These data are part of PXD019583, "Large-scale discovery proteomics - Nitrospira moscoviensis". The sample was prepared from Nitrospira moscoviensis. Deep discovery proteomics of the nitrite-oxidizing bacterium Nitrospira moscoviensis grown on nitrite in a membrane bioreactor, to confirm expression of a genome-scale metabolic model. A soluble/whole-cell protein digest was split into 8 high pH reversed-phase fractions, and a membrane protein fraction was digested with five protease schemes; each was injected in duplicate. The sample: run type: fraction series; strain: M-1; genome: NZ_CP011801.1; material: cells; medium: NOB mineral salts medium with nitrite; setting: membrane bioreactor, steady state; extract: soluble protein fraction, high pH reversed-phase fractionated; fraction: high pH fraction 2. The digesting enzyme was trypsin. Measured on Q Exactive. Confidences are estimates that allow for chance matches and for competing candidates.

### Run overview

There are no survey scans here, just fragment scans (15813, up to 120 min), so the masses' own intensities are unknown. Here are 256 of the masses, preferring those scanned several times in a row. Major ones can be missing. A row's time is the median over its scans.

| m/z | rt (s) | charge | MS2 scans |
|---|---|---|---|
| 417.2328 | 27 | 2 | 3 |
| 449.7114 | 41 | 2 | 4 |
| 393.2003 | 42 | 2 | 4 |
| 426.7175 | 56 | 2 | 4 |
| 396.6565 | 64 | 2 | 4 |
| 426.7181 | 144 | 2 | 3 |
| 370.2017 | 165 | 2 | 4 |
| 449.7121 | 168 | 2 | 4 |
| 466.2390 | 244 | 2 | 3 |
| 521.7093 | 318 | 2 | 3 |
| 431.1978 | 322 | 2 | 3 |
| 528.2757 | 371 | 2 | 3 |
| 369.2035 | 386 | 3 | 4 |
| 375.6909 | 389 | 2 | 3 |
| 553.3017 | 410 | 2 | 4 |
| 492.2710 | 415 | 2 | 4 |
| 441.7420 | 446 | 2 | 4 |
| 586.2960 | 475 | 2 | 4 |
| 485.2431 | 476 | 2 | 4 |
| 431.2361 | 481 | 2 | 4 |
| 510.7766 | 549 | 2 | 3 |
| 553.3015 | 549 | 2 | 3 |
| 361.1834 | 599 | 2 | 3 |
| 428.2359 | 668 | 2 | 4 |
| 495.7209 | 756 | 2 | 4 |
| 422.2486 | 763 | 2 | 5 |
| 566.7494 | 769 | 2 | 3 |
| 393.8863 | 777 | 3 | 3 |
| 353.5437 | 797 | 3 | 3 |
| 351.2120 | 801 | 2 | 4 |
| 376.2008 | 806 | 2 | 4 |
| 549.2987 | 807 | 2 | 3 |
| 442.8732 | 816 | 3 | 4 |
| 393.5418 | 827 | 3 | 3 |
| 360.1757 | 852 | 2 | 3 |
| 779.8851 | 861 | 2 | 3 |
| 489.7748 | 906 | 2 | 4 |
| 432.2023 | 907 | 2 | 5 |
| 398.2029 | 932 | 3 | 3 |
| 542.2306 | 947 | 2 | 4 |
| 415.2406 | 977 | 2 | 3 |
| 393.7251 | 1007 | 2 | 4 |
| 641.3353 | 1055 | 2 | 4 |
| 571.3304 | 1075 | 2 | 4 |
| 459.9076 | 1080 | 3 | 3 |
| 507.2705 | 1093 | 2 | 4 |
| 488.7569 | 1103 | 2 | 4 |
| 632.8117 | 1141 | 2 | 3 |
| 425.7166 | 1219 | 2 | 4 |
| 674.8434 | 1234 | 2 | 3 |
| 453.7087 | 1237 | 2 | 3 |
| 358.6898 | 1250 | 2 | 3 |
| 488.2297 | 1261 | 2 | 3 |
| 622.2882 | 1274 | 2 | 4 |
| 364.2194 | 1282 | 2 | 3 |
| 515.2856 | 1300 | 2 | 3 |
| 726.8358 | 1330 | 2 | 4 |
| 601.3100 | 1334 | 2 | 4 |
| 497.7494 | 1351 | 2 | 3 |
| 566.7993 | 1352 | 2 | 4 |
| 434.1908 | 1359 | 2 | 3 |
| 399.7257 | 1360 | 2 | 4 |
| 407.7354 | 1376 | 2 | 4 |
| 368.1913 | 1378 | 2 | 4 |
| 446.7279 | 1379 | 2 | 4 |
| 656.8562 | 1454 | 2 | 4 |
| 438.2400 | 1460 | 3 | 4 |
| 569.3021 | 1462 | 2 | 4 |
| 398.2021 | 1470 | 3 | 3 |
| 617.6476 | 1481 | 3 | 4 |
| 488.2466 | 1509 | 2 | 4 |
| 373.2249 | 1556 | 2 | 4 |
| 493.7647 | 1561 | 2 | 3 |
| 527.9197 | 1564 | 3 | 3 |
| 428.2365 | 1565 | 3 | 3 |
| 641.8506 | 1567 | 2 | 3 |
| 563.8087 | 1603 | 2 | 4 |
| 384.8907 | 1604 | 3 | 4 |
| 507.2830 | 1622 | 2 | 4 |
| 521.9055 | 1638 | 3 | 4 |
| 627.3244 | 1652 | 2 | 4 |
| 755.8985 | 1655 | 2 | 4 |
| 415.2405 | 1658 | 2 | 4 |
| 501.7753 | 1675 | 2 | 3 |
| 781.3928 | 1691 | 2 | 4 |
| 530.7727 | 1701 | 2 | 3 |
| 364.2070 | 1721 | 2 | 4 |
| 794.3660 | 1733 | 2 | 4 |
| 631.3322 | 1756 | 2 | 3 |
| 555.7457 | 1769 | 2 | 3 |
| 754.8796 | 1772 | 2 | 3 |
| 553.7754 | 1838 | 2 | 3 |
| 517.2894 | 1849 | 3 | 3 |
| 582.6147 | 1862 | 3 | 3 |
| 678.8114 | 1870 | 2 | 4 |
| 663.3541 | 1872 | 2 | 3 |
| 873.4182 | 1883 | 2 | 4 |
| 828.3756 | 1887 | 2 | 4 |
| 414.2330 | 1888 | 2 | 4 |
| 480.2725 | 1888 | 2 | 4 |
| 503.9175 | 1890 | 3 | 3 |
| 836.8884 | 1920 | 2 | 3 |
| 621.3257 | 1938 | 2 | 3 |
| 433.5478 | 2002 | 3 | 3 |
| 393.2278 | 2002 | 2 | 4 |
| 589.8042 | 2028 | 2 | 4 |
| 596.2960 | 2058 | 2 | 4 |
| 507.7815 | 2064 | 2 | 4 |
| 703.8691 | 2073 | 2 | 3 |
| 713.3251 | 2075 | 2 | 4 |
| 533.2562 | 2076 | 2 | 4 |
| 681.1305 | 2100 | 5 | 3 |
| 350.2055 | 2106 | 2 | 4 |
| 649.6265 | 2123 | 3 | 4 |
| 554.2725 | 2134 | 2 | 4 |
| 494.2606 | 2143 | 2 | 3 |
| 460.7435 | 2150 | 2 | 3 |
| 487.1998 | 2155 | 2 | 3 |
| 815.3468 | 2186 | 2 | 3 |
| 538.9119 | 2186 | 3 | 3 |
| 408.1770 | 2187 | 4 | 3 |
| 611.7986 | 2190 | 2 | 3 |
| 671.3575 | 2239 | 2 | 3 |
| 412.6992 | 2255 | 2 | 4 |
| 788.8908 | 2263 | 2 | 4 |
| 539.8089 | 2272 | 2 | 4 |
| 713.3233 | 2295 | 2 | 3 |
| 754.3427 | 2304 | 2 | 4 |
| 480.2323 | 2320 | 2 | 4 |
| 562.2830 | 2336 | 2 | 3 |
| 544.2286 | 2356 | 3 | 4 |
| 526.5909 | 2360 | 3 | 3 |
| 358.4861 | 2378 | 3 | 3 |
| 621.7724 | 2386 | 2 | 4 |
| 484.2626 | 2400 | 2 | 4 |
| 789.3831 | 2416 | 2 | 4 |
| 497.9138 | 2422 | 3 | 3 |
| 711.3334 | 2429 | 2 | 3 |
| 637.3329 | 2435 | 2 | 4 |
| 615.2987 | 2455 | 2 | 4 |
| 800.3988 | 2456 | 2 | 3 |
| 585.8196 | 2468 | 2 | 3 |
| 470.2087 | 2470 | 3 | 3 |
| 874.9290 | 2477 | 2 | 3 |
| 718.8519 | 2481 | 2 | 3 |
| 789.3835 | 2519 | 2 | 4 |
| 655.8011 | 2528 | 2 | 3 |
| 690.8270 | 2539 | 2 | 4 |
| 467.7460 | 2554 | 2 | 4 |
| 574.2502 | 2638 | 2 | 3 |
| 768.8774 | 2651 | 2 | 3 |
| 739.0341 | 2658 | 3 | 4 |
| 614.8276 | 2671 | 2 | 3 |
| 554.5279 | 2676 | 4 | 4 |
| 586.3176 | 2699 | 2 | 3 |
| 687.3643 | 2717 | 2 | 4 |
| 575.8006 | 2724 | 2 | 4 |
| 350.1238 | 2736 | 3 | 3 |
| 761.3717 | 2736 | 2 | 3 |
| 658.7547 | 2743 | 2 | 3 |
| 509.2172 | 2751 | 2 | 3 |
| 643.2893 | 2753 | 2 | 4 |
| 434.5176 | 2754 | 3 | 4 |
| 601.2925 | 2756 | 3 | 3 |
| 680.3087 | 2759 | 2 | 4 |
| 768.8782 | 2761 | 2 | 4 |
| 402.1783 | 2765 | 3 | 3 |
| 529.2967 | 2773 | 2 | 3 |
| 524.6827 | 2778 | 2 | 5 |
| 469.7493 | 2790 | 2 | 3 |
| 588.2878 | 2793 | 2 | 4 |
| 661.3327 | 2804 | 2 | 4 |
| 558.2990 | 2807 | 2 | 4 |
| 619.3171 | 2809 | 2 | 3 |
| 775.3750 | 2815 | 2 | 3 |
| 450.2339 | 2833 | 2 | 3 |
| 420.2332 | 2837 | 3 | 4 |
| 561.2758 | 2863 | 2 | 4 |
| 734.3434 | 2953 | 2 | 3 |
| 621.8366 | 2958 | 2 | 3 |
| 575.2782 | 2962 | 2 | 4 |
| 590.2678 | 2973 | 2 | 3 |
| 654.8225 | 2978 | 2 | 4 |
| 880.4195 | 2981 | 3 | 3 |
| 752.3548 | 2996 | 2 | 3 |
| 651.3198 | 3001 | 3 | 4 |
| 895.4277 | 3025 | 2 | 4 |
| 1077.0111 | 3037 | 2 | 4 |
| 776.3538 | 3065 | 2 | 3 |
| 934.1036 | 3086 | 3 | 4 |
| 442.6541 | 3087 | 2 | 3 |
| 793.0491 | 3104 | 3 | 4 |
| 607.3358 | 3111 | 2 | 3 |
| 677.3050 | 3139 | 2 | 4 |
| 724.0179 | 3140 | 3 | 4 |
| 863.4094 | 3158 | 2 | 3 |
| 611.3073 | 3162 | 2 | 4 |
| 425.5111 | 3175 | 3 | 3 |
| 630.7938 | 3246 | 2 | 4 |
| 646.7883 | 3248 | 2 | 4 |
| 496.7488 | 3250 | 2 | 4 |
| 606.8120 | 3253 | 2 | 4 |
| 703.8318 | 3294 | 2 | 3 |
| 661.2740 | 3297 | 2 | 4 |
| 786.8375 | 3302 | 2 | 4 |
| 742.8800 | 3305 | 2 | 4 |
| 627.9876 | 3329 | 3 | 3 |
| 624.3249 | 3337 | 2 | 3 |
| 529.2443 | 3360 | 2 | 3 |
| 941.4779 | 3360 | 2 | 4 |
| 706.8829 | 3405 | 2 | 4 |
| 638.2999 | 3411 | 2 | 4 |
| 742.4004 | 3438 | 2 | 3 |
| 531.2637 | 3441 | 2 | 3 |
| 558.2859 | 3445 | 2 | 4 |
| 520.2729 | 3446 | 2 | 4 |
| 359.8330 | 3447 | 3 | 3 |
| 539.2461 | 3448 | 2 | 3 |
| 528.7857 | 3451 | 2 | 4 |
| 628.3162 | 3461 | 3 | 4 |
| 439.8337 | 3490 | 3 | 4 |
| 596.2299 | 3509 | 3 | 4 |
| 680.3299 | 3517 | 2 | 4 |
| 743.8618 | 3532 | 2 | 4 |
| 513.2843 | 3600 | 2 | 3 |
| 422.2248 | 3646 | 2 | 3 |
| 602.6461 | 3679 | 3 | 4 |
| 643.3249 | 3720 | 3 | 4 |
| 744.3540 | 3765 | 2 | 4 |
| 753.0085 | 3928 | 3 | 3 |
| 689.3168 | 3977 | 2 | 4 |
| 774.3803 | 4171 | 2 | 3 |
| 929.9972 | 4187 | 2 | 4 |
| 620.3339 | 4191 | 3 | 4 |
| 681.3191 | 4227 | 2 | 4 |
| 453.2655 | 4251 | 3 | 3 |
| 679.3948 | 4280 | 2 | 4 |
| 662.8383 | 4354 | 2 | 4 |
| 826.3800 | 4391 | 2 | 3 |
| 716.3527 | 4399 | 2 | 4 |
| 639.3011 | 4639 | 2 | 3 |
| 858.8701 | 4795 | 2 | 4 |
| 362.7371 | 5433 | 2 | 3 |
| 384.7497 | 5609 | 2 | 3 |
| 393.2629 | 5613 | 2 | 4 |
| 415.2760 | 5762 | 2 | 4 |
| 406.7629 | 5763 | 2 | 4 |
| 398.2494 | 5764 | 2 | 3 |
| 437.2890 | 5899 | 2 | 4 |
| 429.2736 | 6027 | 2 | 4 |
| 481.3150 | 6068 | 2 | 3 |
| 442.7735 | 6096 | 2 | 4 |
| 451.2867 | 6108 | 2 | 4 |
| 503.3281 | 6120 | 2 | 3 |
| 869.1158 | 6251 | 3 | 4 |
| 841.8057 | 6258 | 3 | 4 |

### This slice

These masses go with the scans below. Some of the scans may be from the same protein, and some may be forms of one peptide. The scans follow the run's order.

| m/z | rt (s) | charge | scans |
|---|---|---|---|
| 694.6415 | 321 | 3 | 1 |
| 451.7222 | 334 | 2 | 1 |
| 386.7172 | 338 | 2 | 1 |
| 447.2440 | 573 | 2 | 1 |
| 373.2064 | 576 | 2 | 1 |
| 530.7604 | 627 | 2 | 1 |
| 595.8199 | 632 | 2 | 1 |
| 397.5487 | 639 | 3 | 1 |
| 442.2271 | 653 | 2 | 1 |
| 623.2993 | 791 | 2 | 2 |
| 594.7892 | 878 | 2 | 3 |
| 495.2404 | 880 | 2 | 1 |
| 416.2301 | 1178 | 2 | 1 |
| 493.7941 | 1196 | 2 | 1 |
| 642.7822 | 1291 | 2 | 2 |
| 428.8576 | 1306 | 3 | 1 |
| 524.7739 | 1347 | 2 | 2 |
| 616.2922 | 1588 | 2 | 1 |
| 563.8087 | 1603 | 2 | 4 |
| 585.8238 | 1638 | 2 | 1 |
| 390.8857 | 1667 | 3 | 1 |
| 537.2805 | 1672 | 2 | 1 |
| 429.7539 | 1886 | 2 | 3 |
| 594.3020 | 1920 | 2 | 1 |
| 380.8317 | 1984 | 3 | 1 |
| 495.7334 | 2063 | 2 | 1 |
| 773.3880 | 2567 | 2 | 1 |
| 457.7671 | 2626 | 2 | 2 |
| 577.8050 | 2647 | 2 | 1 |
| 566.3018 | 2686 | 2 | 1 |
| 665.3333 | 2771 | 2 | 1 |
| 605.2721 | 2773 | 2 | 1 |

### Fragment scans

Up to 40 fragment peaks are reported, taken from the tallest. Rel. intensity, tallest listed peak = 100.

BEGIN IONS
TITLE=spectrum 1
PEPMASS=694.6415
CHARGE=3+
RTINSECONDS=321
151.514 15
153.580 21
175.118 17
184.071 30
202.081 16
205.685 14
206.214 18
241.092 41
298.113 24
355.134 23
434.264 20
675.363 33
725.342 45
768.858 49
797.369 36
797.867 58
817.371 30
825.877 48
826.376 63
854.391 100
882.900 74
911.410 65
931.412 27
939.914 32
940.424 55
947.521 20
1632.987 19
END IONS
Best candidate: unassigned

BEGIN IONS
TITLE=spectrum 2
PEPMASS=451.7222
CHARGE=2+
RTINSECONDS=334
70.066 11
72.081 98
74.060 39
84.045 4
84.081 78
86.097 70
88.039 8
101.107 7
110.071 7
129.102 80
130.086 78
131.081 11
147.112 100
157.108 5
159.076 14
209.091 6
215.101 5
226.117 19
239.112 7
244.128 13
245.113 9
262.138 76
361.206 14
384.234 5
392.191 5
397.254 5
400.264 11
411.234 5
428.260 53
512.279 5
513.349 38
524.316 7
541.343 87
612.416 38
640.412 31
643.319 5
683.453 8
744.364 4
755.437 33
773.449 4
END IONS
Best candidate: TGTMDHLK (confidence 99%)
Identified fragments: 74.060: a(1) | 84.081: immonium K-NH3 | 86.097: immonium L/I | 88.039: immonium D | 101.107: immonium K | 110.071: immonium H | 129.102: y(1)-H2O | 130.086: y(1)-NH3 | 131.081: a(2) | 147.112: y(1) | 159.076: b(2) | 392.191: y(7)-H2O++ | 397.254: y(3) | 512.279: y(4) | 643.319: y(5) | 744.364: y(6)
Likely interfering peptide: RATVIVDK/2 at m/z 451.27, with 262.138: y(2) | 361.206: y(3) | 428.260: b(4) | 541.343: b(5) | 640.412: b(6) | 755.437: b(7)

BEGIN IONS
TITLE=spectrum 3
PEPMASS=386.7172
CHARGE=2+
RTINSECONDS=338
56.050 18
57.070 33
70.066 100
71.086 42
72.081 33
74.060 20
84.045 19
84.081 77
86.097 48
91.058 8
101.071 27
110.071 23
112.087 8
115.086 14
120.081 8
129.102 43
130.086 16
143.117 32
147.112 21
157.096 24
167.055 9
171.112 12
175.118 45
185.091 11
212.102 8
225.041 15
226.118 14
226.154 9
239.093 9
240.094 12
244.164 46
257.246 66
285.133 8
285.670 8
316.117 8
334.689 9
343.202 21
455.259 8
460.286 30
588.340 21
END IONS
Best candidate: SPQSVVR (confidence 98%)
Identified fragments: 70.066: immonium P | 72.081: immonium V | 84.045: immonium Q-NH3 | 101.071: immonium Q | 112.087: immonium R-NH3 | 157.096: a(2) | 175.118: y(1) | 185.091: b(2) | 285.670: y(5)-H2O++ | 334.689: y(6)-NH3++ | 343.202: y(6)++ | 460.286: y(4) | 588.340: y(5)

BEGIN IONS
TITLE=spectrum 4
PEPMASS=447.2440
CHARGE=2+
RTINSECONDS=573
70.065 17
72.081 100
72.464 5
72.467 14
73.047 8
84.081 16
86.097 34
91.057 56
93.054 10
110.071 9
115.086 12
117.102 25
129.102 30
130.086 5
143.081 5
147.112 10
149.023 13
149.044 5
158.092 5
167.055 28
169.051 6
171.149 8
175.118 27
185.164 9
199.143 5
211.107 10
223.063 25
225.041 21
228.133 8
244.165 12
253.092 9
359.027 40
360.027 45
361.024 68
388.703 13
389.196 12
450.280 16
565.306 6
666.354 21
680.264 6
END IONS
Best candidate: VQTDFKR (confidence 98%)
Identified fragments: 72.081: immonium V | 84.081: immonium K-NH3 | 158.092: y(1)-NH3 | 175.118: y(1) | 211.107: b(2)-NH3 | 228.133: b(2) | 388.703: y(6)-H2O++ | 389.196: y(6)-NH3++ | 450.280: y(3) | 565.306: y(4) | 666.354: y(5)

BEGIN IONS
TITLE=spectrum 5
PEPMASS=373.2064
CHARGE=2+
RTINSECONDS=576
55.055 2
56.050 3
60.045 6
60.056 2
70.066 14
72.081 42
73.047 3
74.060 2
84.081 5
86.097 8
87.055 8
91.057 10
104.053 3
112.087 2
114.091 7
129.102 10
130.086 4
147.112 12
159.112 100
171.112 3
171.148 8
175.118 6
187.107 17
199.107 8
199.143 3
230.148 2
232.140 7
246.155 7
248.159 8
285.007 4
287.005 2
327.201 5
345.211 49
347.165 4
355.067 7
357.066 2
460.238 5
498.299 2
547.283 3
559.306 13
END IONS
Best candidate: SVVDPTK (confidence 99%)
Identified fragments: 60.045: a(1) | 70.066: immonium P | 72.081: immonium V | 74.060: immonium T | 84.081: immonium K-NH3 | 129.102: y(1)-H2O | 130.086: y(1)-NH3 | 147.112: y(1) | 159.112: a(2) | 171.112: int PT-CO | 171.148: int VV-CO | 187.107: b(2) | 199.107: int PT | 199.143: int VV | 230.148: y(2)-H2O | 248.159: y(2) | 327.201: y(3)-H2O | 345.211: y(3) | 460.238: y(4) | 559.306: y(5)

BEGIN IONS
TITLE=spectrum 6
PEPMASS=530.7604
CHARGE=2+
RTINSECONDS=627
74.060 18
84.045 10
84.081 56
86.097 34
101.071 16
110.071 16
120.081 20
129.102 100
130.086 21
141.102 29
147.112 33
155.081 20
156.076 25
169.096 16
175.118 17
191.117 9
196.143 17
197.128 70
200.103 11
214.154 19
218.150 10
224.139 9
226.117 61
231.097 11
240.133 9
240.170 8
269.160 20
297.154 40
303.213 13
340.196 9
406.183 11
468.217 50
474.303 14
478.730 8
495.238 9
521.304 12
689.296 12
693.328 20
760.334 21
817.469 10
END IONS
Best candidate: APGAAPQPAGSH (confidence 99%)
Identified fragments: 84.045: immonium Q-NH3 | 101.071: immonium Q | 110.071: immonium H | 141.102: a(2) | 156.076: y(1) | 169.096: b(2) | 200.103: int GAA | 226.117: b(3) | 240.133: int AAP | 269.160: a(4) | 297.154: b(4) | 468.217: y(5) | 495.238: y(11)++ | 693.328: y(7)

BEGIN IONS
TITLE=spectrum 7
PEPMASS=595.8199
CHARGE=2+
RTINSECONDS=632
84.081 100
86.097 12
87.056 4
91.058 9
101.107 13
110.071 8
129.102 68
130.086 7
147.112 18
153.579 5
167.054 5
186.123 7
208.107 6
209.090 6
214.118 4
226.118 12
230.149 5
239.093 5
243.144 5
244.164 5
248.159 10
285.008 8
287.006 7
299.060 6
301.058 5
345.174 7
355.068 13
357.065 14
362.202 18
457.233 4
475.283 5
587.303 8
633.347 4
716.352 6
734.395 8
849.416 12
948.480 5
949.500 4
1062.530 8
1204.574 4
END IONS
Best candidate: KNVDTSAINTK (confidence 99%)
Identified fragments: 84.081: immonium K-NH3 | 86.097: immonium L/I | 87.056: immonium N | 101.107: a(1) | 129.102: y(1)-H2O | 130.086: y(1)-NH3 | 147.112: y(1) | 226.118: b(2)-NH3 | 230.149: y(2)-H2O | 243.144: b(2) | 248.159: y(2) | 345.174: y(3)-NH3 | 362.202: y(3) | 457.233: b(4) | 475.283: y(4) | 587.303: p-NH3++ | 633.347: y(6) | 716.352: b(7) | 734.395: y(7) | 849.416: y(8) | 948.480: y(9) | 1062.530: y(10)

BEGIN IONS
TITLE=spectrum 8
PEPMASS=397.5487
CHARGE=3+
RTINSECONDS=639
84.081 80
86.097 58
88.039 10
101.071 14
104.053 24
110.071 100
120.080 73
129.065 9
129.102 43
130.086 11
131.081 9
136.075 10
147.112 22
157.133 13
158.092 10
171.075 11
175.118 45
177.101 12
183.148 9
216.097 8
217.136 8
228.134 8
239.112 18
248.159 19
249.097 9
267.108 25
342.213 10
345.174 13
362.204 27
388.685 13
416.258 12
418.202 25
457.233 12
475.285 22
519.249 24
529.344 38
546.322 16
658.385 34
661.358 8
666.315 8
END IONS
The same neutral mass as scan 7, in a different charge state and at about the same time. Recurring here: that scan's b(4), y(1), y(2), y(3) and y(4).
Best candidate: KNVDTSAINTK (confidence 99%)
Identified fragments: 84.081: immonium K-NH3 | 86.097: immonium L/I | 88.039: immonium D | 129.102: y(1)-H2O | 130.086: y(1)-NH3 | 147.112: y(1) | 248.159: y(2) | 342.213: b(3) | 345.174: y(3)-NH3 | 362.204: y(3) | 457.233: b(4) | 475.285: y(4) | 546.322: y(5)

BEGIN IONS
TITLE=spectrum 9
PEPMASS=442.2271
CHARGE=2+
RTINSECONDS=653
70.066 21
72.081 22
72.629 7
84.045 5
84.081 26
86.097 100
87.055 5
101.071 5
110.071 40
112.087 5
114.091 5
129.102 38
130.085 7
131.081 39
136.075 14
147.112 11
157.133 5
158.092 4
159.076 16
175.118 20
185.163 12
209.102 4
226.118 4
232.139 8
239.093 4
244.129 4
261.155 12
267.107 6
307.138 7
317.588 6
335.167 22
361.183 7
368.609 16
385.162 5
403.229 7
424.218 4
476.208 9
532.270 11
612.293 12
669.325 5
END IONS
Best candidate: SAISTYNK (confidence 99%)
Identified fragments: 84.081: immonium K-NH3 | 86.097: immonium L/I | 87.055: immonium N | 129.102: y(1)-H2O | 130.085: y(1)-NH3 | 131.081: a(2) | 136.075: immonium Y | 147.112: y(1) | 159.076: b(2) | 244.129: y(2)-NH3 | 261.155: y(2) | 424.218: y(3) | 612.293: y(5)

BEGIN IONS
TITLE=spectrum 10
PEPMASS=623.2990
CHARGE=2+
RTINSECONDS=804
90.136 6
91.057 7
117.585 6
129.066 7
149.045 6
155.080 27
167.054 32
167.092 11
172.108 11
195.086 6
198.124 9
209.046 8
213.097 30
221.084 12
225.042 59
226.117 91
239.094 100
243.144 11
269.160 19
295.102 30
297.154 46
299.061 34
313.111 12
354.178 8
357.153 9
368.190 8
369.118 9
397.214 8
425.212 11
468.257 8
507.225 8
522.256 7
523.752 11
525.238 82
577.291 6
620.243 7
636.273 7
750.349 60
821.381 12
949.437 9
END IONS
Best candidate: AGAPGAAPQPAGSH(+57.02) (confidence 90%)
Identified fragments: 129.066: b(2) | 172.108: a(3) | 195.086: y(1)-H2O | 213.097: y(1) | 226.117: int GAP | 269.160: a(4) | 297.154: b(4) | 354.178: b(5) | 357.153: y(3) | 368.190: int AAPQ | 397.214: a(6) | 425.212: b(6) | 507.225: y(5)-H2O | 523.752: y(11)++ | 525.238: y(5) | 636.273: y(6)-NH3 | 750.349: y(7) | 821.381: y(8) | 949.437: y(10)

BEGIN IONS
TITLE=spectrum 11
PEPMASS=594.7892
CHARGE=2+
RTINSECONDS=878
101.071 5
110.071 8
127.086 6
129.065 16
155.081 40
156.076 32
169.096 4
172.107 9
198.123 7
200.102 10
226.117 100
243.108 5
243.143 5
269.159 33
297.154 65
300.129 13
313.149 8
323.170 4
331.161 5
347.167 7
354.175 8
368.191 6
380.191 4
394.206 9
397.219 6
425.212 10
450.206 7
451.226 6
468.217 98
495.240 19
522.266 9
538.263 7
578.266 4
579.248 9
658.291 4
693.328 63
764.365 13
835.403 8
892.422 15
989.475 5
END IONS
Relative to scan 10, this peptide measures about 57.02 Da lighter. The peaks in common include scan 10's b(2), b(4), b(5) and b(6). Moved by the same mass: scan 10's y(1) to 156.076, y(3) to 300.129, y(5) to 468.217, y(7) to 693.328, y(8) to 764.365.
Best candidate: AGAPGAAPQPAGSH (confidence 99%)
Identified fragments: 101.071: a(2) | 110.071: immonium H | 127.086: int PG-CO | 129.065: b(2) | 155.081: int PG | 156.076: y(1) | 169.096: int AP | 172.107: a(3) | 198.123: int PQ-CO | 200.102: b(3) | 226.117: int PQ | 243.108: y(2) | 269.159: a(4) | 297.154: b(4) | 300.129: y(3) | 313.149: int PAGS | 323.170: int PQP | 347.167: y(7)++ | 354.175: b(5) | 368.191: int AAPQ | 394.206: int APQP | 397.219: a(6) | 425.212: b(6) | 450.206: y(5)-H2O | 451.226: int PQPAG | 468.217: y(5) | 495.240: y(11)++ | 522.266: int PGAAPQ | 538.263: int PQPAGS | 578.266: y(6)-H2O | 579.248: y(6)-NH3 | 693.328: y(7) | 764.365: y(8) | 835.403: y(9) | 892.422: y(10) | 989.475: y(11)

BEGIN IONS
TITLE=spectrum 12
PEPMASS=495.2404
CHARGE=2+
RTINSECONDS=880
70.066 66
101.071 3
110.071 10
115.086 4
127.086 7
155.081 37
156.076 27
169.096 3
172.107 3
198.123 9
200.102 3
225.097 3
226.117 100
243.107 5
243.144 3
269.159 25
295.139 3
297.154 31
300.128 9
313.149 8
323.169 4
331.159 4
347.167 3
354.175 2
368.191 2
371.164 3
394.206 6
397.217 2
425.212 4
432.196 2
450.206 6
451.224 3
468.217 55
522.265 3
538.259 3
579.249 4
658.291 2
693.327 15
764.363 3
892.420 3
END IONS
Relative to scan 6, the neutral mass is about 71.04 Da lighter. The peaks in common include that scan's y(1), y(5) and y(7). Moved by the same mass: that scan's b(3) to 155.081 (b(2) here), b(4) to 226.117 (b(3) here).
Best candidate: PGAAPQPAGSH (confidence 99%)
Identified fragments: 70.066: immonium P | 101.071: immonium Q | 110.071: immonium H | 127.086: a(2) | 155.081: b(2) | 156.076: y(1) | 169.096: int AP | 198.123: a(3) | 200.102: int GAA | 225.097: y(2)-H2O | 226.117: b(3) | 243.107: y(2) | 269.159: a(4) | 297.154: b(4) | 300.128: y(3) | 313.149: int PAGS | 323.169: int PQP | 347.167: y(7)++ | 354.175: int QPAG | 368.191: int AAPQ | 371.164: y(4) | 394.206: b(5) | 450.206: y(5)-H2O | 451.224: int PQPAG | 468.217: y(5) | 522.265: b(6) | 538.259: int PQPAGS | 579.249: y(6)-NH3 | 693.327: y(7) | 764.363: y(8) | 892.420: y(10)

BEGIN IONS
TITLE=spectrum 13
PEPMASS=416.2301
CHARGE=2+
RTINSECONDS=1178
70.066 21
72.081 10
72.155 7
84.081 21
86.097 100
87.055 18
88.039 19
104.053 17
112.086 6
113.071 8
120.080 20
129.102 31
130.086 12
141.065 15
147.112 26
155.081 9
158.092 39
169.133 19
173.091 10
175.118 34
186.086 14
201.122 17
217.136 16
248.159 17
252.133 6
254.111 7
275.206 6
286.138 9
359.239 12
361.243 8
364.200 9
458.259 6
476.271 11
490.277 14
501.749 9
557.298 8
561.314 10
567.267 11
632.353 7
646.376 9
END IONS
Best candidate: NAGIDITK (confidence 99%)
Identified fragments: 84.081: immonium K-NH3 | 86.097: immonium L/I | 87.055: a(1) | 88.039: immonium D | 129.102: y(1)-H2O | 130.086: y(1)-NH3 | 147.112: y(1) | 158.092: a(2) | 186.086: b(2) | 248.159: y(2) | 286.138: int GID | 361.243: y(3) | 458.259: y(4)-H2O | 476.271: y(4) | 646.376: y(6)

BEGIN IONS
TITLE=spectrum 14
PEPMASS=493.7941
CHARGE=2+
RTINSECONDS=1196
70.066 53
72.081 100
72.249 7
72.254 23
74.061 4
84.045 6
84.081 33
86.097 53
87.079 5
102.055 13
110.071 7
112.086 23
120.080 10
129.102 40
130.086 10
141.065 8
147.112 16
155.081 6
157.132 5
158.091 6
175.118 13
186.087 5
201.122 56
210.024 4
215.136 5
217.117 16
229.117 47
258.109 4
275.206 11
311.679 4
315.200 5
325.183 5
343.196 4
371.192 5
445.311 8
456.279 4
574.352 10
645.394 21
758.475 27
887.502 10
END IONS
Best candidate: VELAEGLKK (confidence 99%)
Identified fragments: 72.081: immonium V | 84.045: immonium E-H2O | 84.081: immonium K-NH3 | 86.097: immonium L/I | 102.055: immonium E | 129.102: y(1)-H2O | 130.086: y(1)-NH3 | 147.112: y(1) | 201.122: a(2) | 229.117: b(2) | 258.109: int AEG | 275.206: y(2) | 371.192: int LAEG | 445.311: y(4) | 574.352: y(5) | 645.394: y(6) | 758.475: y(7)

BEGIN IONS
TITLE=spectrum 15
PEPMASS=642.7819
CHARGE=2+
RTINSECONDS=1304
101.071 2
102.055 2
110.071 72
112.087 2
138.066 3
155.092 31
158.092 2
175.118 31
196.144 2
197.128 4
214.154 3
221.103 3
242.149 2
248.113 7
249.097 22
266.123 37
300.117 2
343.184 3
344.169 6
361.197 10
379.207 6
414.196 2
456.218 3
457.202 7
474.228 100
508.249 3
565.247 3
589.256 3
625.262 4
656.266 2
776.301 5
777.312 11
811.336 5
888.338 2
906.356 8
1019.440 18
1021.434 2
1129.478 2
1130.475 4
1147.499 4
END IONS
Best candidate: HQLEGMDPSDR (confidence 99%)
Identified fragments: 101.071: immonium Q | 102.055: immonium E | 110.071: immonium H | 112.087: immonium R-NH3 | 158.092: y(1)-NH3 | 175.118: y(1) | 214.154: int QL-CO | 242.149: int QL | 248.113: b(2)-H2O | 249.097: b(2)-NH3 | 266.123: b(2) | 300.117: int DPS | 361.197: b(3)-H2O | 379.207: b(3) | 456.218: y(4)-H2O | 457.202: y(4)-NH3 | 474.228: y(4) | 508.249: b(4) | 565.247: y(10)-H2O++ | 589.256: y(5) | 777.312: y(7) | 811.336: b(7) | 906.356: y(8) | 1019.440: y(9) | 1130.475: y(10)-NH3 | 1147.499: y(10)

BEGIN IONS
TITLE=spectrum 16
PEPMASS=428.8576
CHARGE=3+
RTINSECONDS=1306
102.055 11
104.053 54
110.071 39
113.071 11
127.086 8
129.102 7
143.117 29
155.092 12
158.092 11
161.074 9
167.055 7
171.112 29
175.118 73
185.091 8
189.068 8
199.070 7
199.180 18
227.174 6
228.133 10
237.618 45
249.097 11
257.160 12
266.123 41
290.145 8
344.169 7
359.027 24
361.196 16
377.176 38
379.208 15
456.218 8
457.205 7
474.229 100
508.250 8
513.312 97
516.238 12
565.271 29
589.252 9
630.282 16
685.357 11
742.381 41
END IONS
The same neutral mass as scan 15, at another charge and at about the same time. Shared peaks include that scan's b(2), b(3), b(4), y(1), y(4) and y(5).
Best candidate: HQLEGMDPSDR (confidence 99%)
Identified fragments: 102.055: immonium E | 104.053: immonium M | 110.071: immonium H | 158.092: y(1)-NH3 | 161.074: int GM-CO | 175.118: y(1) | 185.091: int PS | 189.068: int GM | 237.618: y(4)++ | 249.097: b(2)-NH3 | 266.123: b(2) | 290.145: y(2) | 361.196: b(3)-H2O | 377.176: y(3) | 379.208: b(3) | 456.218: y(4)-H2O | 457.205: y(4)-NH3 | 474.229: y(4) | 508.250: b(4) | 565.271: b(5) | 589.252: y(5)
Likely interfering peptide: LGGDPIQR/2 at m/z 428.24, with 171.112: b(2) | 228.133: b(3) | 513.312: y(4) | 685.357: y(6) | 742.381: y(7)

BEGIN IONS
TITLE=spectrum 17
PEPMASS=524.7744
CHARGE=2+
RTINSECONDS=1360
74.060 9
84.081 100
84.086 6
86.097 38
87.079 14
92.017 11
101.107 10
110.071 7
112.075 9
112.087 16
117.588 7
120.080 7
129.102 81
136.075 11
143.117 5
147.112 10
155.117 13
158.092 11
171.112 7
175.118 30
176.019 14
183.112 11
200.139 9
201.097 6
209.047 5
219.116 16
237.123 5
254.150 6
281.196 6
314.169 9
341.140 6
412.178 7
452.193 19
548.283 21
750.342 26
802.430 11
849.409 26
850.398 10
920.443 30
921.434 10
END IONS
Best candidate: KAVSDLMER (confidence 99%)
Identified fragments: 84.081: immonium K-NH3 | 86.097: immonium L/I | 101.107: a(1) | 112.087: immonium R-NH3 | 158.092: y(1)-NH3 | 175.118: y(1) | 183.112: b(2)-NH3 | 200.139: b(2) | 281.196: b(3)-H2O | 548.283: y(4) | 750.342: y(6) | 849.409: y(7) | 920.443: y(8)

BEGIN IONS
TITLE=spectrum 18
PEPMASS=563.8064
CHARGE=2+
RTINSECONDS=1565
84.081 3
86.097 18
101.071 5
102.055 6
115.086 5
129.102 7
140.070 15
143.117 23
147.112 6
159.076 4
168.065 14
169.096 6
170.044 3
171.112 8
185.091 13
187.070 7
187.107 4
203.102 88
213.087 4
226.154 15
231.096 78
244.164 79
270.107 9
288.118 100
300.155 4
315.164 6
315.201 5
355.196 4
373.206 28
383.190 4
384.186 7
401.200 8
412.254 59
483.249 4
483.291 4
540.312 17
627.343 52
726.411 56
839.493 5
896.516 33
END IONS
Best candidate: TEGIVSGAPAPK (confidence 99%)
Identified fragments: 84.081: immonium K-NH3 | 86.097: immonium L/I | 102.055: immonium E | 129.102: y(1)-H2O | 143.117: int GI-CO | 147.112: y(1) | 159.076: int EG-CO | 169.096: int AP | 171.112: int GI | 187.070: int EG | 187.107: int VS | 203.102: a(2) | 213.087: b(2)-H2O | 226.154: y(2)-H2O | 231.096: b(2) | 244.164: y(2) | 270.107: b(3)-H2O | 288.118: b(3) | 300.155: int EGI | 315.164: int VSGA | 315.201: y(3) | 355.196: y(8)-NH3++ | 373.206: a(4) | 383.190: b(4)-H2O | 401.200: b(4) | 412.254: y(4) | 483.291: y(5) | 540.312: y(6) | 627.343: y(7) | 726.411: y(8) | 839.493: y(9) | 896.516: y(10)

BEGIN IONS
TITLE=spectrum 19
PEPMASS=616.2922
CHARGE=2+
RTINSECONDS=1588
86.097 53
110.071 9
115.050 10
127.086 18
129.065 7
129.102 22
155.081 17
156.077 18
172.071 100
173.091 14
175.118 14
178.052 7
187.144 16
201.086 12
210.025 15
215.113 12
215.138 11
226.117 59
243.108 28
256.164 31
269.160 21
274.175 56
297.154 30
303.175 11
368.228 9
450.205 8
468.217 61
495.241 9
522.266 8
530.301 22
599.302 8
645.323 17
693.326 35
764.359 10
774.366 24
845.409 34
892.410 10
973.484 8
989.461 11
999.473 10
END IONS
Against scan 11, the neutral mass is about 43.01 Da heavier. The peaks in common include scan 11's y(1), y(7), y(10) and y(11)++. Moved by the same mass: scan 11's b(2) to 172.071, b(3) to 243.108, b(6) to 468.217.
Best candidate: (+43.01)-AGAPGAAPQPAGSH (confidence 85%); else anything else (confidence 15%)
Identified fragments: 110.071: immonium H | 115.050: b(1) | 156.077: y(1) | 172.071: b(2) | 215.113: a(3) | 226.117: int GAP | 243.108: b(3) | 297.154: int APQ | 450.205: b(6)-H2O | 468.217: b(6) | 495.241: y(11)++ | 522.266: int PGAAPQ | 693.326: y(7) | 764.359: b(9) | 892.410: y(10) | 989.461: b(12)

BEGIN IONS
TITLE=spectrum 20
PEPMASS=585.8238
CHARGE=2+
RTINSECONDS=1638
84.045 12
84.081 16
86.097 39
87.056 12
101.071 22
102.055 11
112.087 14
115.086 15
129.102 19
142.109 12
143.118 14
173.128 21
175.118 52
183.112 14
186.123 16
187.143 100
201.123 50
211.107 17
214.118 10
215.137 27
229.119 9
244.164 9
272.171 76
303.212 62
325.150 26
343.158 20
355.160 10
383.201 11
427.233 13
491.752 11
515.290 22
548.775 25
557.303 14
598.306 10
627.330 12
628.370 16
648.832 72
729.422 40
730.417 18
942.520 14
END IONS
Best candidate: EVNVTLPDKR (confidence 99%)
Identified fragments: 84.045: immonium E-H2O | 84.081: immonium K-NH3 | 86.097: immonium L/I | 87.056: immonium N | 102.055: a(1) | 112.087: immonium R-NH3 | 175.118: y(1) | 201.123: a(2) | 211.107: b(2)-H2O | 229.119: b(2) | 303.212: y(2) | 325.150: b(3)-H2O | 343.158: b(3) | 515.290: y(4) | 628.370: y(5) | 729.422: y(6) | 942.520: y(8)

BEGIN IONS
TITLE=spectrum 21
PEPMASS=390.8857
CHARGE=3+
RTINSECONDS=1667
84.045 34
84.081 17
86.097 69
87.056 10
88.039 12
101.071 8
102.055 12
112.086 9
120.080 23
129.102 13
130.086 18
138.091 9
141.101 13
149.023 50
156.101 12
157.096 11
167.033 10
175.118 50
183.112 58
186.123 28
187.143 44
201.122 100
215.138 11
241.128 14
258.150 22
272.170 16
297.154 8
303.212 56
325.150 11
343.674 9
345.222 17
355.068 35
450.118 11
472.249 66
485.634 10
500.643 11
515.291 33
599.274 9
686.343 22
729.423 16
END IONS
Same neutral mass as scan 20, in a different charge state and at about the same time. Recurring here: that scan's y(1), y(2), y(4) and y(6).
Best candidate: EVNVTLPDKR (confidence 90%)
Identified fragments: 84.045: immonium E-H2O | 84.081: immonium K-NH3 | 86.097: immonium L/I | 87.056: immonium N | 88.039: immonium D | 102.055: a(1) | 112.086: immonium R-NH3 | 175.118: y(1) | 201.122: a(2) | 258.150: y(4)++ | 303.212: y(2) | 325.150: b(3)-H2O | 515.291: y(4) | 729.423: y(6)

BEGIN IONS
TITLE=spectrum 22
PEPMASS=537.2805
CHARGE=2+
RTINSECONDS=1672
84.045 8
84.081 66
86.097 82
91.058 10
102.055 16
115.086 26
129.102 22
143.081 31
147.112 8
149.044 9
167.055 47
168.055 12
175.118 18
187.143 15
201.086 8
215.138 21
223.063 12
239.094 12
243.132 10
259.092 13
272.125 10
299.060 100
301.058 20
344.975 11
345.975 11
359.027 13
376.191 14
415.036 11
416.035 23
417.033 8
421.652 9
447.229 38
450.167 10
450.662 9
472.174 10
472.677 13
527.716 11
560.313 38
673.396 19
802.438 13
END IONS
Best candidate: AAEELLASNR (confidence 99%)
Identified fragments: 84.045: immonium E-H2O | 86.097: immonium L/I | 102.055: immonium E | 115.086: a(2) | 143.081: b(2) | 175.118: y(1) | 272.125: b(3) | 376.191: y(3) | 447.229: y(4) | 560.313: y(5) | 673.396: y(6) | 802.438: y(7)

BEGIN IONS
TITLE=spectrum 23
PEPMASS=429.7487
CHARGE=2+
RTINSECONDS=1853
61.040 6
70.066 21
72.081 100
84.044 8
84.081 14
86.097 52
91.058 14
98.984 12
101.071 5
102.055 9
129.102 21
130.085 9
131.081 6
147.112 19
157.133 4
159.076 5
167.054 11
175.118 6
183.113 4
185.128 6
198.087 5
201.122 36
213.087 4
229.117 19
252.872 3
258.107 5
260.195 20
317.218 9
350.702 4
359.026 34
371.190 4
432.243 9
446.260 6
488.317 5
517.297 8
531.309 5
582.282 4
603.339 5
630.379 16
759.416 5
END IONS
Compared with scan 14, the neutral mass is about 128.09 Da lighter. Shared peaks include scan 14's b(2) and y(1). Shifted by that mass: scan 14's y(4) to 317.218 (y(3) here), y(5) to 446.260 (y(4) here), y(6) to 517.297 (y(5) here), y(7) to 630.379 (y(6) here).
Best candidate: VELAEGLK (confidence 99%)
Identified fragments: 72.081: immonium V | 84.044: immonium E-H2O | 84.081: immonium K-NH3 | 86.097: immonium L/I | 102.055: immonium E | 129.102: y(1)-H2O | 130.085: y(1)-NH3 | 147.112: y(1) | 157.133: int LA-CO | 185.128: int LA | 201.122: a(2) | 229.117: b(2) | 258.107: int AEG | 260.195: y(2) | 317.218: y(3) | 371.190: int LAEG | 446.260: y(4) | 517.297: y(5) | 630.379: y(6) | 759.416: y(7)

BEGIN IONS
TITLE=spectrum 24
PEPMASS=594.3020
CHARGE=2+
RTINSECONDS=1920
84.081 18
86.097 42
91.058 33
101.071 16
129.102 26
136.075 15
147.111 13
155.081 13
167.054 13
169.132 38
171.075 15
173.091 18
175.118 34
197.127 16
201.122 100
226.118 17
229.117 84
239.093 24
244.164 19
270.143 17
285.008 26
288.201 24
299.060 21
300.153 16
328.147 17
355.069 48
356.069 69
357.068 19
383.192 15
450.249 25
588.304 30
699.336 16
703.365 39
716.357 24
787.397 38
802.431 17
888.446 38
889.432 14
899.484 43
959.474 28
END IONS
Best candidate: DLATAQGNELR (confidence 99%)
Identified fragments: 86.097: immonium L/I | 101.071: immonium Q | 155.081: int AT-H2O | 173.091: int AT | 175.118: y(1) | 201.122: a(2) | 229.117: b(2) | 288.201: y(2) | 300.153: b(3) | 383.192: b(4)-H2O | 588.304: y(5) | 699.336: y(6)-NH3 | 716.357: y(6) | 787.397: y(7) | 888.446: y(8) | 959.474: y(9)

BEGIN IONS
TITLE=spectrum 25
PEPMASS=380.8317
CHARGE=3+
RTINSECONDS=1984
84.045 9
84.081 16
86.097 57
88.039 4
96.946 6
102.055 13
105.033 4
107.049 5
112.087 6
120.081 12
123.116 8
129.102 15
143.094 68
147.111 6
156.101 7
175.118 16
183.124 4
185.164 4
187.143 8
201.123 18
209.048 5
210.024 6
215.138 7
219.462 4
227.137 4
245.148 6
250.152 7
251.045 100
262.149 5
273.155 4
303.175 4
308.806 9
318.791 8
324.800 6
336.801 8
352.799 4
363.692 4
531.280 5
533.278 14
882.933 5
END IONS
Best candidate: none found

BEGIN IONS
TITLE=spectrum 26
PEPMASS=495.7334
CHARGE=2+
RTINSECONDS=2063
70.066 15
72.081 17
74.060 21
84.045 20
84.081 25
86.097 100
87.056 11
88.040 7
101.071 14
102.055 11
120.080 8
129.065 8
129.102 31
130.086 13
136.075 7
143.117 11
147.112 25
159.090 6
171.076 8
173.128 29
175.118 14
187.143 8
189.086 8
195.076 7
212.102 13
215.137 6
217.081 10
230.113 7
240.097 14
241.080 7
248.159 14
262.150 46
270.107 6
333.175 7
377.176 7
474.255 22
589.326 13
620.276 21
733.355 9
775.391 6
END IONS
Best candidate: QELGWDSR (confidence 99%)
Identified fragments: 84.045: immonium E-H2O | 86.097: immonium L/I | 88.040: immonium D | 101.071: a(1) | 102.055: immonium E | 159.090: immonium W | 175.118: y(1) | 230.113: a(2) | 240.097: b(2)-H2O | 241.080: b(2)-NH3 | 262.150: y(2) | 377.176: y(3) | 620.276: y(5) | 733.355: y(6)

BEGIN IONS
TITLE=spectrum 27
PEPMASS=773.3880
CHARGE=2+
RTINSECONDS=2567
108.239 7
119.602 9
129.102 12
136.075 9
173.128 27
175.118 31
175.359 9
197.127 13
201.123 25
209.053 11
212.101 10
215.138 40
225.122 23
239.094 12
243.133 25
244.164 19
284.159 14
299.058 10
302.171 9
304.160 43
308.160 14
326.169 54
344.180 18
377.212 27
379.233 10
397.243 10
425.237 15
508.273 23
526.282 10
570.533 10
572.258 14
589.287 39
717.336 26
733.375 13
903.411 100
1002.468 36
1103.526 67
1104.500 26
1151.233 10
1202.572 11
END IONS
Best candidate: ELTVTVGEQPDTTR (confidence 99%)
Identified fragments: 173.128: int TV-CO | 175.118: y(1) | 201.123: int TV | 215.138: a(2) | 225.122: b(2)-H2O | 243.133: b(2) | 284.159: int TVT-H2O | 302.171: int TVT | 326.169: b(3)-H2O | 344.180: b(3) | 377.212: y(3) | 425.237: b(4)-H2O | 526.282: b(5)-H2O | 572.258: y(5)-NH3 | 589.287: y(5) | 903.411: y(8) | 1103.526: y(10)

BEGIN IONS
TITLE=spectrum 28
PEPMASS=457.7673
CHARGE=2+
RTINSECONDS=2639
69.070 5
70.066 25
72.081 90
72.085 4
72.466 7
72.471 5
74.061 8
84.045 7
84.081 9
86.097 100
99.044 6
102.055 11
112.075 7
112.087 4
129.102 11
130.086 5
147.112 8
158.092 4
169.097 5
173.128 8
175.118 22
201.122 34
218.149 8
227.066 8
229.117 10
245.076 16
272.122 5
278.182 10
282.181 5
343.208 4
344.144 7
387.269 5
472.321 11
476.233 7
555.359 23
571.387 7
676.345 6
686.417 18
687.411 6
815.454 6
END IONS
Best candidate: VEDVLAIR (confidence 99%)
Identified fragments: 72.081: immonium V | 84.045: immonium E-H2O | 86.097: immonium L/I | 102.055: immonium E | 112.087: immonium R-NH3 | 158.092: y(1)-NH3 | 175.118: y(1) | 201.122: a(2) | 227.066: int ED-H2O | 229.117: b(2) | 245.076: int ED | 344.144: b(3) | 472.321: y(4) | 571.387: y(5) | 686.417: y(6) | 815.454: y(7)

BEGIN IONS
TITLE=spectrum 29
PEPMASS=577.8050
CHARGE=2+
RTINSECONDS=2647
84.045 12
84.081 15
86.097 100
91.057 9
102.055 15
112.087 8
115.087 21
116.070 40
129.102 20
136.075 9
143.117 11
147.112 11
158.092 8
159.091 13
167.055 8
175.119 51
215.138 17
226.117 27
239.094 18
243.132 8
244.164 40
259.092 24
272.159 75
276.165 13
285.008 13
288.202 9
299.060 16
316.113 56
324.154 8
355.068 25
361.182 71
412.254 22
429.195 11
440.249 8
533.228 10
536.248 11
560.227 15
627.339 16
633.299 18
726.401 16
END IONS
Compared with scan 18, this peptide measures about 28.00 Da heavier. Recurring here: that scan's y(1), y(2), y(4), y(7) and y(8). Shifted by that mass: scan 18's b(2) to 259.092, b(3) to 316.113, b(4) to 429.195.
Best candidate: (+27.99)-TEGIVSGAPAPK (confidence 85%); else anything else (confidence 15%)
Identified fragments: 84.045: immonium E-H2O | 84.081: immonium K-NH3 | 86.097: immonium L/I | 102.055: a(1) | 129.102: y(1)-H2O | 147.112: y(1) | 226.117: int GAP | 244.164: y(2) | 259.092: b(2) | 316.113: b(3) | 412.254: y(4) | 429.195: b(4) | 440.249: y(10)-NH3++ | 627.339: y(7) | 726.401: y(8)

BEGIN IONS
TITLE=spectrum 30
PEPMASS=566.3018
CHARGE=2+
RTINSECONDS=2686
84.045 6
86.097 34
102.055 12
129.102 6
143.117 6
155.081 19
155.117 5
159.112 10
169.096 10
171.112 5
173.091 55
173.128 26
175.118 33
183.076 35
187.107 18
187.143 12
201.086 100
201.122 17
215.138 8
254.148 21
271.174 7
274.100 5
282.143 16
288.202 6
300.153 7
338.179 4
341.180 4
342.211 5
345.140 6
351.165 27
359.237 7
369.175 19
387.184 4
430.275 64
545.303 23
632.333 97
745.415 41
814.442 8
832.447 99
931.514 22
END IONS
Best candidate: EAVSLSDAALR (confidence 99%)
Identified fragments: 84.045: immonium E-H2O | 86.097: immonium L/I | 102.055: a(1) | 143.117: int AV-CO | 159.112: int VS-CO | 169.096: int VS-H2O | 171.112: int AV | 173.091: a(2) | 173.128: int SL-CO | 175.118: y(1) | 183.076: b(2)-H2O | 187.107: int VS | 201.086: b(2) | 201.122: int SL | 271.174: y(2)-NH3 | 274.100: int SDA | 282.143: b(3)-H2O | 288.202: y(2) | 300.153: b(3) | 342.211: y(3)-NH3 | 345.140: int SDAA | 359.237: y(3) | 369.175: b(4)-H2O | 387.184: b(4) | 430.275: y(4) | 545.303: y(5) | 632.333: y(6) | 745.415: y(7) | 814.442: y(8)-H2O | 832.447: y(8) | 931.514: y(9)

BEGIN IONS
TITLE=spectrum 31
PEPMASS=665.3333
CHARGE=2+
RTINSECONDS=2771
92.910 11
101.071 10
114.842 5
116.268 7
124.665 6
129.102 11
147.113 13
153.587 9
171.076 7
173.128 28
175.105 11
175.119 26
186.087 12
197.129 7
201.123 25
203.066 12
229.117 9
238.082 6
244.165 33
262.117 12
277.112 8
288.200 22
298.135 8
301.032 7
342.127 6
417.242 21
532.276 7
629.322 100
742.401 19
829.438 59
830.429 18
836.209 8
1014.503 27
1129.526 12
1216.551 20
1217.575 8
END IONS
Best candidate: ISDGQSLPDELR (confidence 99%)
Identified fragments: 101.071: immonium Q | 173.128: a(2) | 175.119: y(1) | 186.087: int GQ | 201.123: b(2) | 203.066: int SD | 288.200: y(2) | 298.135: b(3)-H2O | 342.127: int PDE | 417.242: y(3) | 532.276: y(4) | 629.322: y(5) | 742.401: y(6) | 829.438: y(7) | 1014.503: y(9) | 1129.526: y(10) | 1216.551: y(11)

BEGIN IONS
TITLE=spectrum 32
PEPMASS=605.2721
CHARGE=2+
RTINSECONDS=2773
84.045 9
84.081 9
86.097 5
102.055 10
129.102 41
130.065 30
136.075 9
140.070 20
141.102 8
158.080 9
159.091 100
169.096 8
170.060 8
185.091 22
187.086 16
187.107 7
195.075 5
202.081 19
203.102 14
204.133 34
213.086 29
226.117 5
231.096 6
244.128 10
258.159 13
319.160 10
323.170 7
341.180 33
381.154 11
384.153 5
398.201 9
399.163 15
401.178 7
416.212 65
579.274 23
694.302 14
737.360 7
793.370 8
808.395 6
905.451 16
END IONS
Best candidate: ETWVDYPDKG (confidence 99%)
Identified fragments: 84.045: immonium E-H2O | 84.081: immonium K-NH3 | 102.055: a(1) | 136.075: immonium Y | 159.091: immonium W | 187.107: y(2)-NH3 | 203.102: a(2) | 204.133: y(2) | 213.086: b(2)-H2O | 231.096: b(2) | 244.128: int DK | 319.160: y(3) | 341.180: int PDK | 398.201: y(4)-H2O | 399.163: b(3)-H2O | 401.178: int WVD | 416.212: y(4) | 579.274: y(5) | 694.302: y(6) | 793.370: y(7)

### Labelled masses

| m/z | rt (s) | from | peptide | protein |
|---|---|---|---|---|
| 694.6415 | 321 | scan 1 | not assigned | - |
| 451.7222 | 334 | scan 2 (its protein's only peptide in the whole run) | TGTMDHLK | BolA-like protein (A0A0K2GHR8) (rests on one peptide) |
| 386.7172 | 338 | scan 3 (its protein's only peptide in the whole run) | SPQSVVR | Methyltransferase domain-containing protein (A0A0K2GBY6) (rests on one peptide) |
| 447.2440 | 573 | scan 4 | VQTDFKR | Putative Outer membrane efflux protein (A0A0K2GGL0) |
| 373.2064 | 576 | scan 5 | SVVDPTK | Putative UDP-glucose 4-epimerase (A0A0K2GHX0) |
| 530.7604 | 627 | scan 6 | APGAAPQPAGSH | Cytochrome ubiquinol oxidase subunit I (A0A0K2GGF2) |
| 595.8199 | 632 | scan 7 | KNVDTSAINTK | Putative Outer membrane efflux protein (A0A0K2GGL0) |
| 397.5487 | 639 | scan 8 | KNVDTSAINTK | Putative Outer membrane efflux protein (A0A0K2GGL0) |
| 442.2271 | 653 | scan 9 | SAISTYNK | Putative Outer membrane efflux protein (A0A0K2GGL0) |
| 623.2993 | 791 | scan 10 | AGAPGAAPQPAGSH(+57.02) | Cytochrome ubiquinol oxidase subunit I (A0A0K2GGF2) |
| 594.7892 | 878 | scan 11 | AGAPGAAPQPAGSH | Cytochrome ubiquinol oxidase subunit I (A0A0K2GGF2) |
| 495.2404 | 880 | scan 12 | PGAAPQPAGSH | Cytochrome ubiquinol oxidase subunit I (A0A0K2GGF2) |
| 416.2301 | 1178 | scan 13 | NAGIDITK | Putative Outer membrane efflux protein (A0A0K2GGL0) |
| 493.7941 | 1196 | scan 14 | VELAEGLKK | Putative UDP-glucose 4-epimerase (A0A0K2GHX0) |
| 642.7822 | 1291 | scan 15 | HQLEGMDPSDR | Uncharacterized protein (A0A0K2G7X3) |
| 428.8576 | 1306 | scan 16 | HQLEGMDPSDR | Uncharacterized protein (A0A0K2G7X3) |
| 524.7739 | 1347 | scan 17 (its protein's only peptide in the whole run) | KAVSDLMER | gpsA (rests on one peptide) |
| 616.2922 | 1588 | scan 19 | (+43.01)-AGAPGAAPQPAGSH | Cytochrome ubiquinol oxidase subunit I (A0A0K2GGF2) |
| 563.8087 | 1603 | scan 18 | TEGIVSGAPAPK | Cytochrome ubiquinol oxidase subunit I (A0A0K2GGF2) |
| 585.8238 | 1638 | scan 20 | EVNVTLPDKR | Putative periplasmic serine endoprotease DegP-like (A0A0K2G6R1) |
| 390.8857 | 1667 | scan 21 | EVNVTLPDKR | Putative periplasmic serine endoprotease DegP-like (A0A0K2G6R1) |
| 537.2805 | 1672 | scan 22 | AAEELLASNR | Putative Outer membrane efflux protein (A0A0K2GGL0) |
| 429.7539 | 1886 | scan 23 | VELAEGLK | Putative UDP-glucose 4-epimerase (A0A0K2GHX0) |
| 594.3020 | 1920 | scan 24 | DLATAQGNELR | Putative Outer membrane efflux protein (A0A0K2GGL0) |
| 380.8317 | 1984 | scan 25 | not assigned | - |
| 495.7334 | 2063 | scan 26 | QELGWDSR | Putative UDP-glucose 4-epimerase (A0A0K2GHX0) |
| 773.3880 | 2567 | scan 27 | ELTVTVGEQPDTTR | Putative periplasmic serine endoprotease DegP-like (A0A0K2G6R1) |
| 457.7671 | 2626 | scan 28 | VEDVLAIR | hisA |
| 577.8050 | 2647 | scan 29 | (+27.99)-TEGIVSGAPAPK | Cytochrome ubiquinol oxidase subunit I (A0A0K2GGF2) |
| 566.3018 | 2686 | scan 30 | EAVSLSDAALR | Putative Outer membrane efflux protein (A0A0K2GGL0) |
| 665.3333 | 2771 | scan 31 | ISDGQSLPDELR | Putative periplasmic serine endoprotease DegP-like (A0A0K2G6R1) |
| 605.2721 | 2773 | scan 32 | ETWVDYPDKG | Uncharacterized protein (A0A0K2G7X3) |

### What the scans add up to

- Scans 4, 7, 8, 9, 13, 22, 24 and 30: 7 peptides of Putative Outer membrane efflux protein (NITMOv2_3577, A0A0K2GGL0). These scans cover residues 43-53, 178-185, 236-245, 337-347, 401-408, 438-444 and 482-492 of its 520 residues.
- Scans 5, 14, 23 and 26: 4 peptides of Putative UDP-glucose 4-epimerase (NITMOv2_4165, A0A0K2GHX0). These scans cover residues 272-278 and 281-297 of its 307 residues.
- Scans 6, 10, 11, 12, 18, 19 and 29: 4 peptides of Cytochrome ubiquinol oxidase subunit I (NITMOv2_3643, A0A0K2GGF2). These scans cover residues 58-69 and 621-634 of its 634 residues.
- Scans 15, 16 and 32: 2 peptides of Uncharacterized protein (NITMOv2_0635, A0A0K2G7X3). These scans cover residues 17-27 and 96-105 of its 105 residues.
- Scans 20, 21, 27 and 31: 3 peptides of Putative periplasmic serine endoprotease DegP-like (NITMOv2_0222, A0A0K2G6R1). These scans cover residues 73-84, 139-148 and 375-388 of its 492 residues.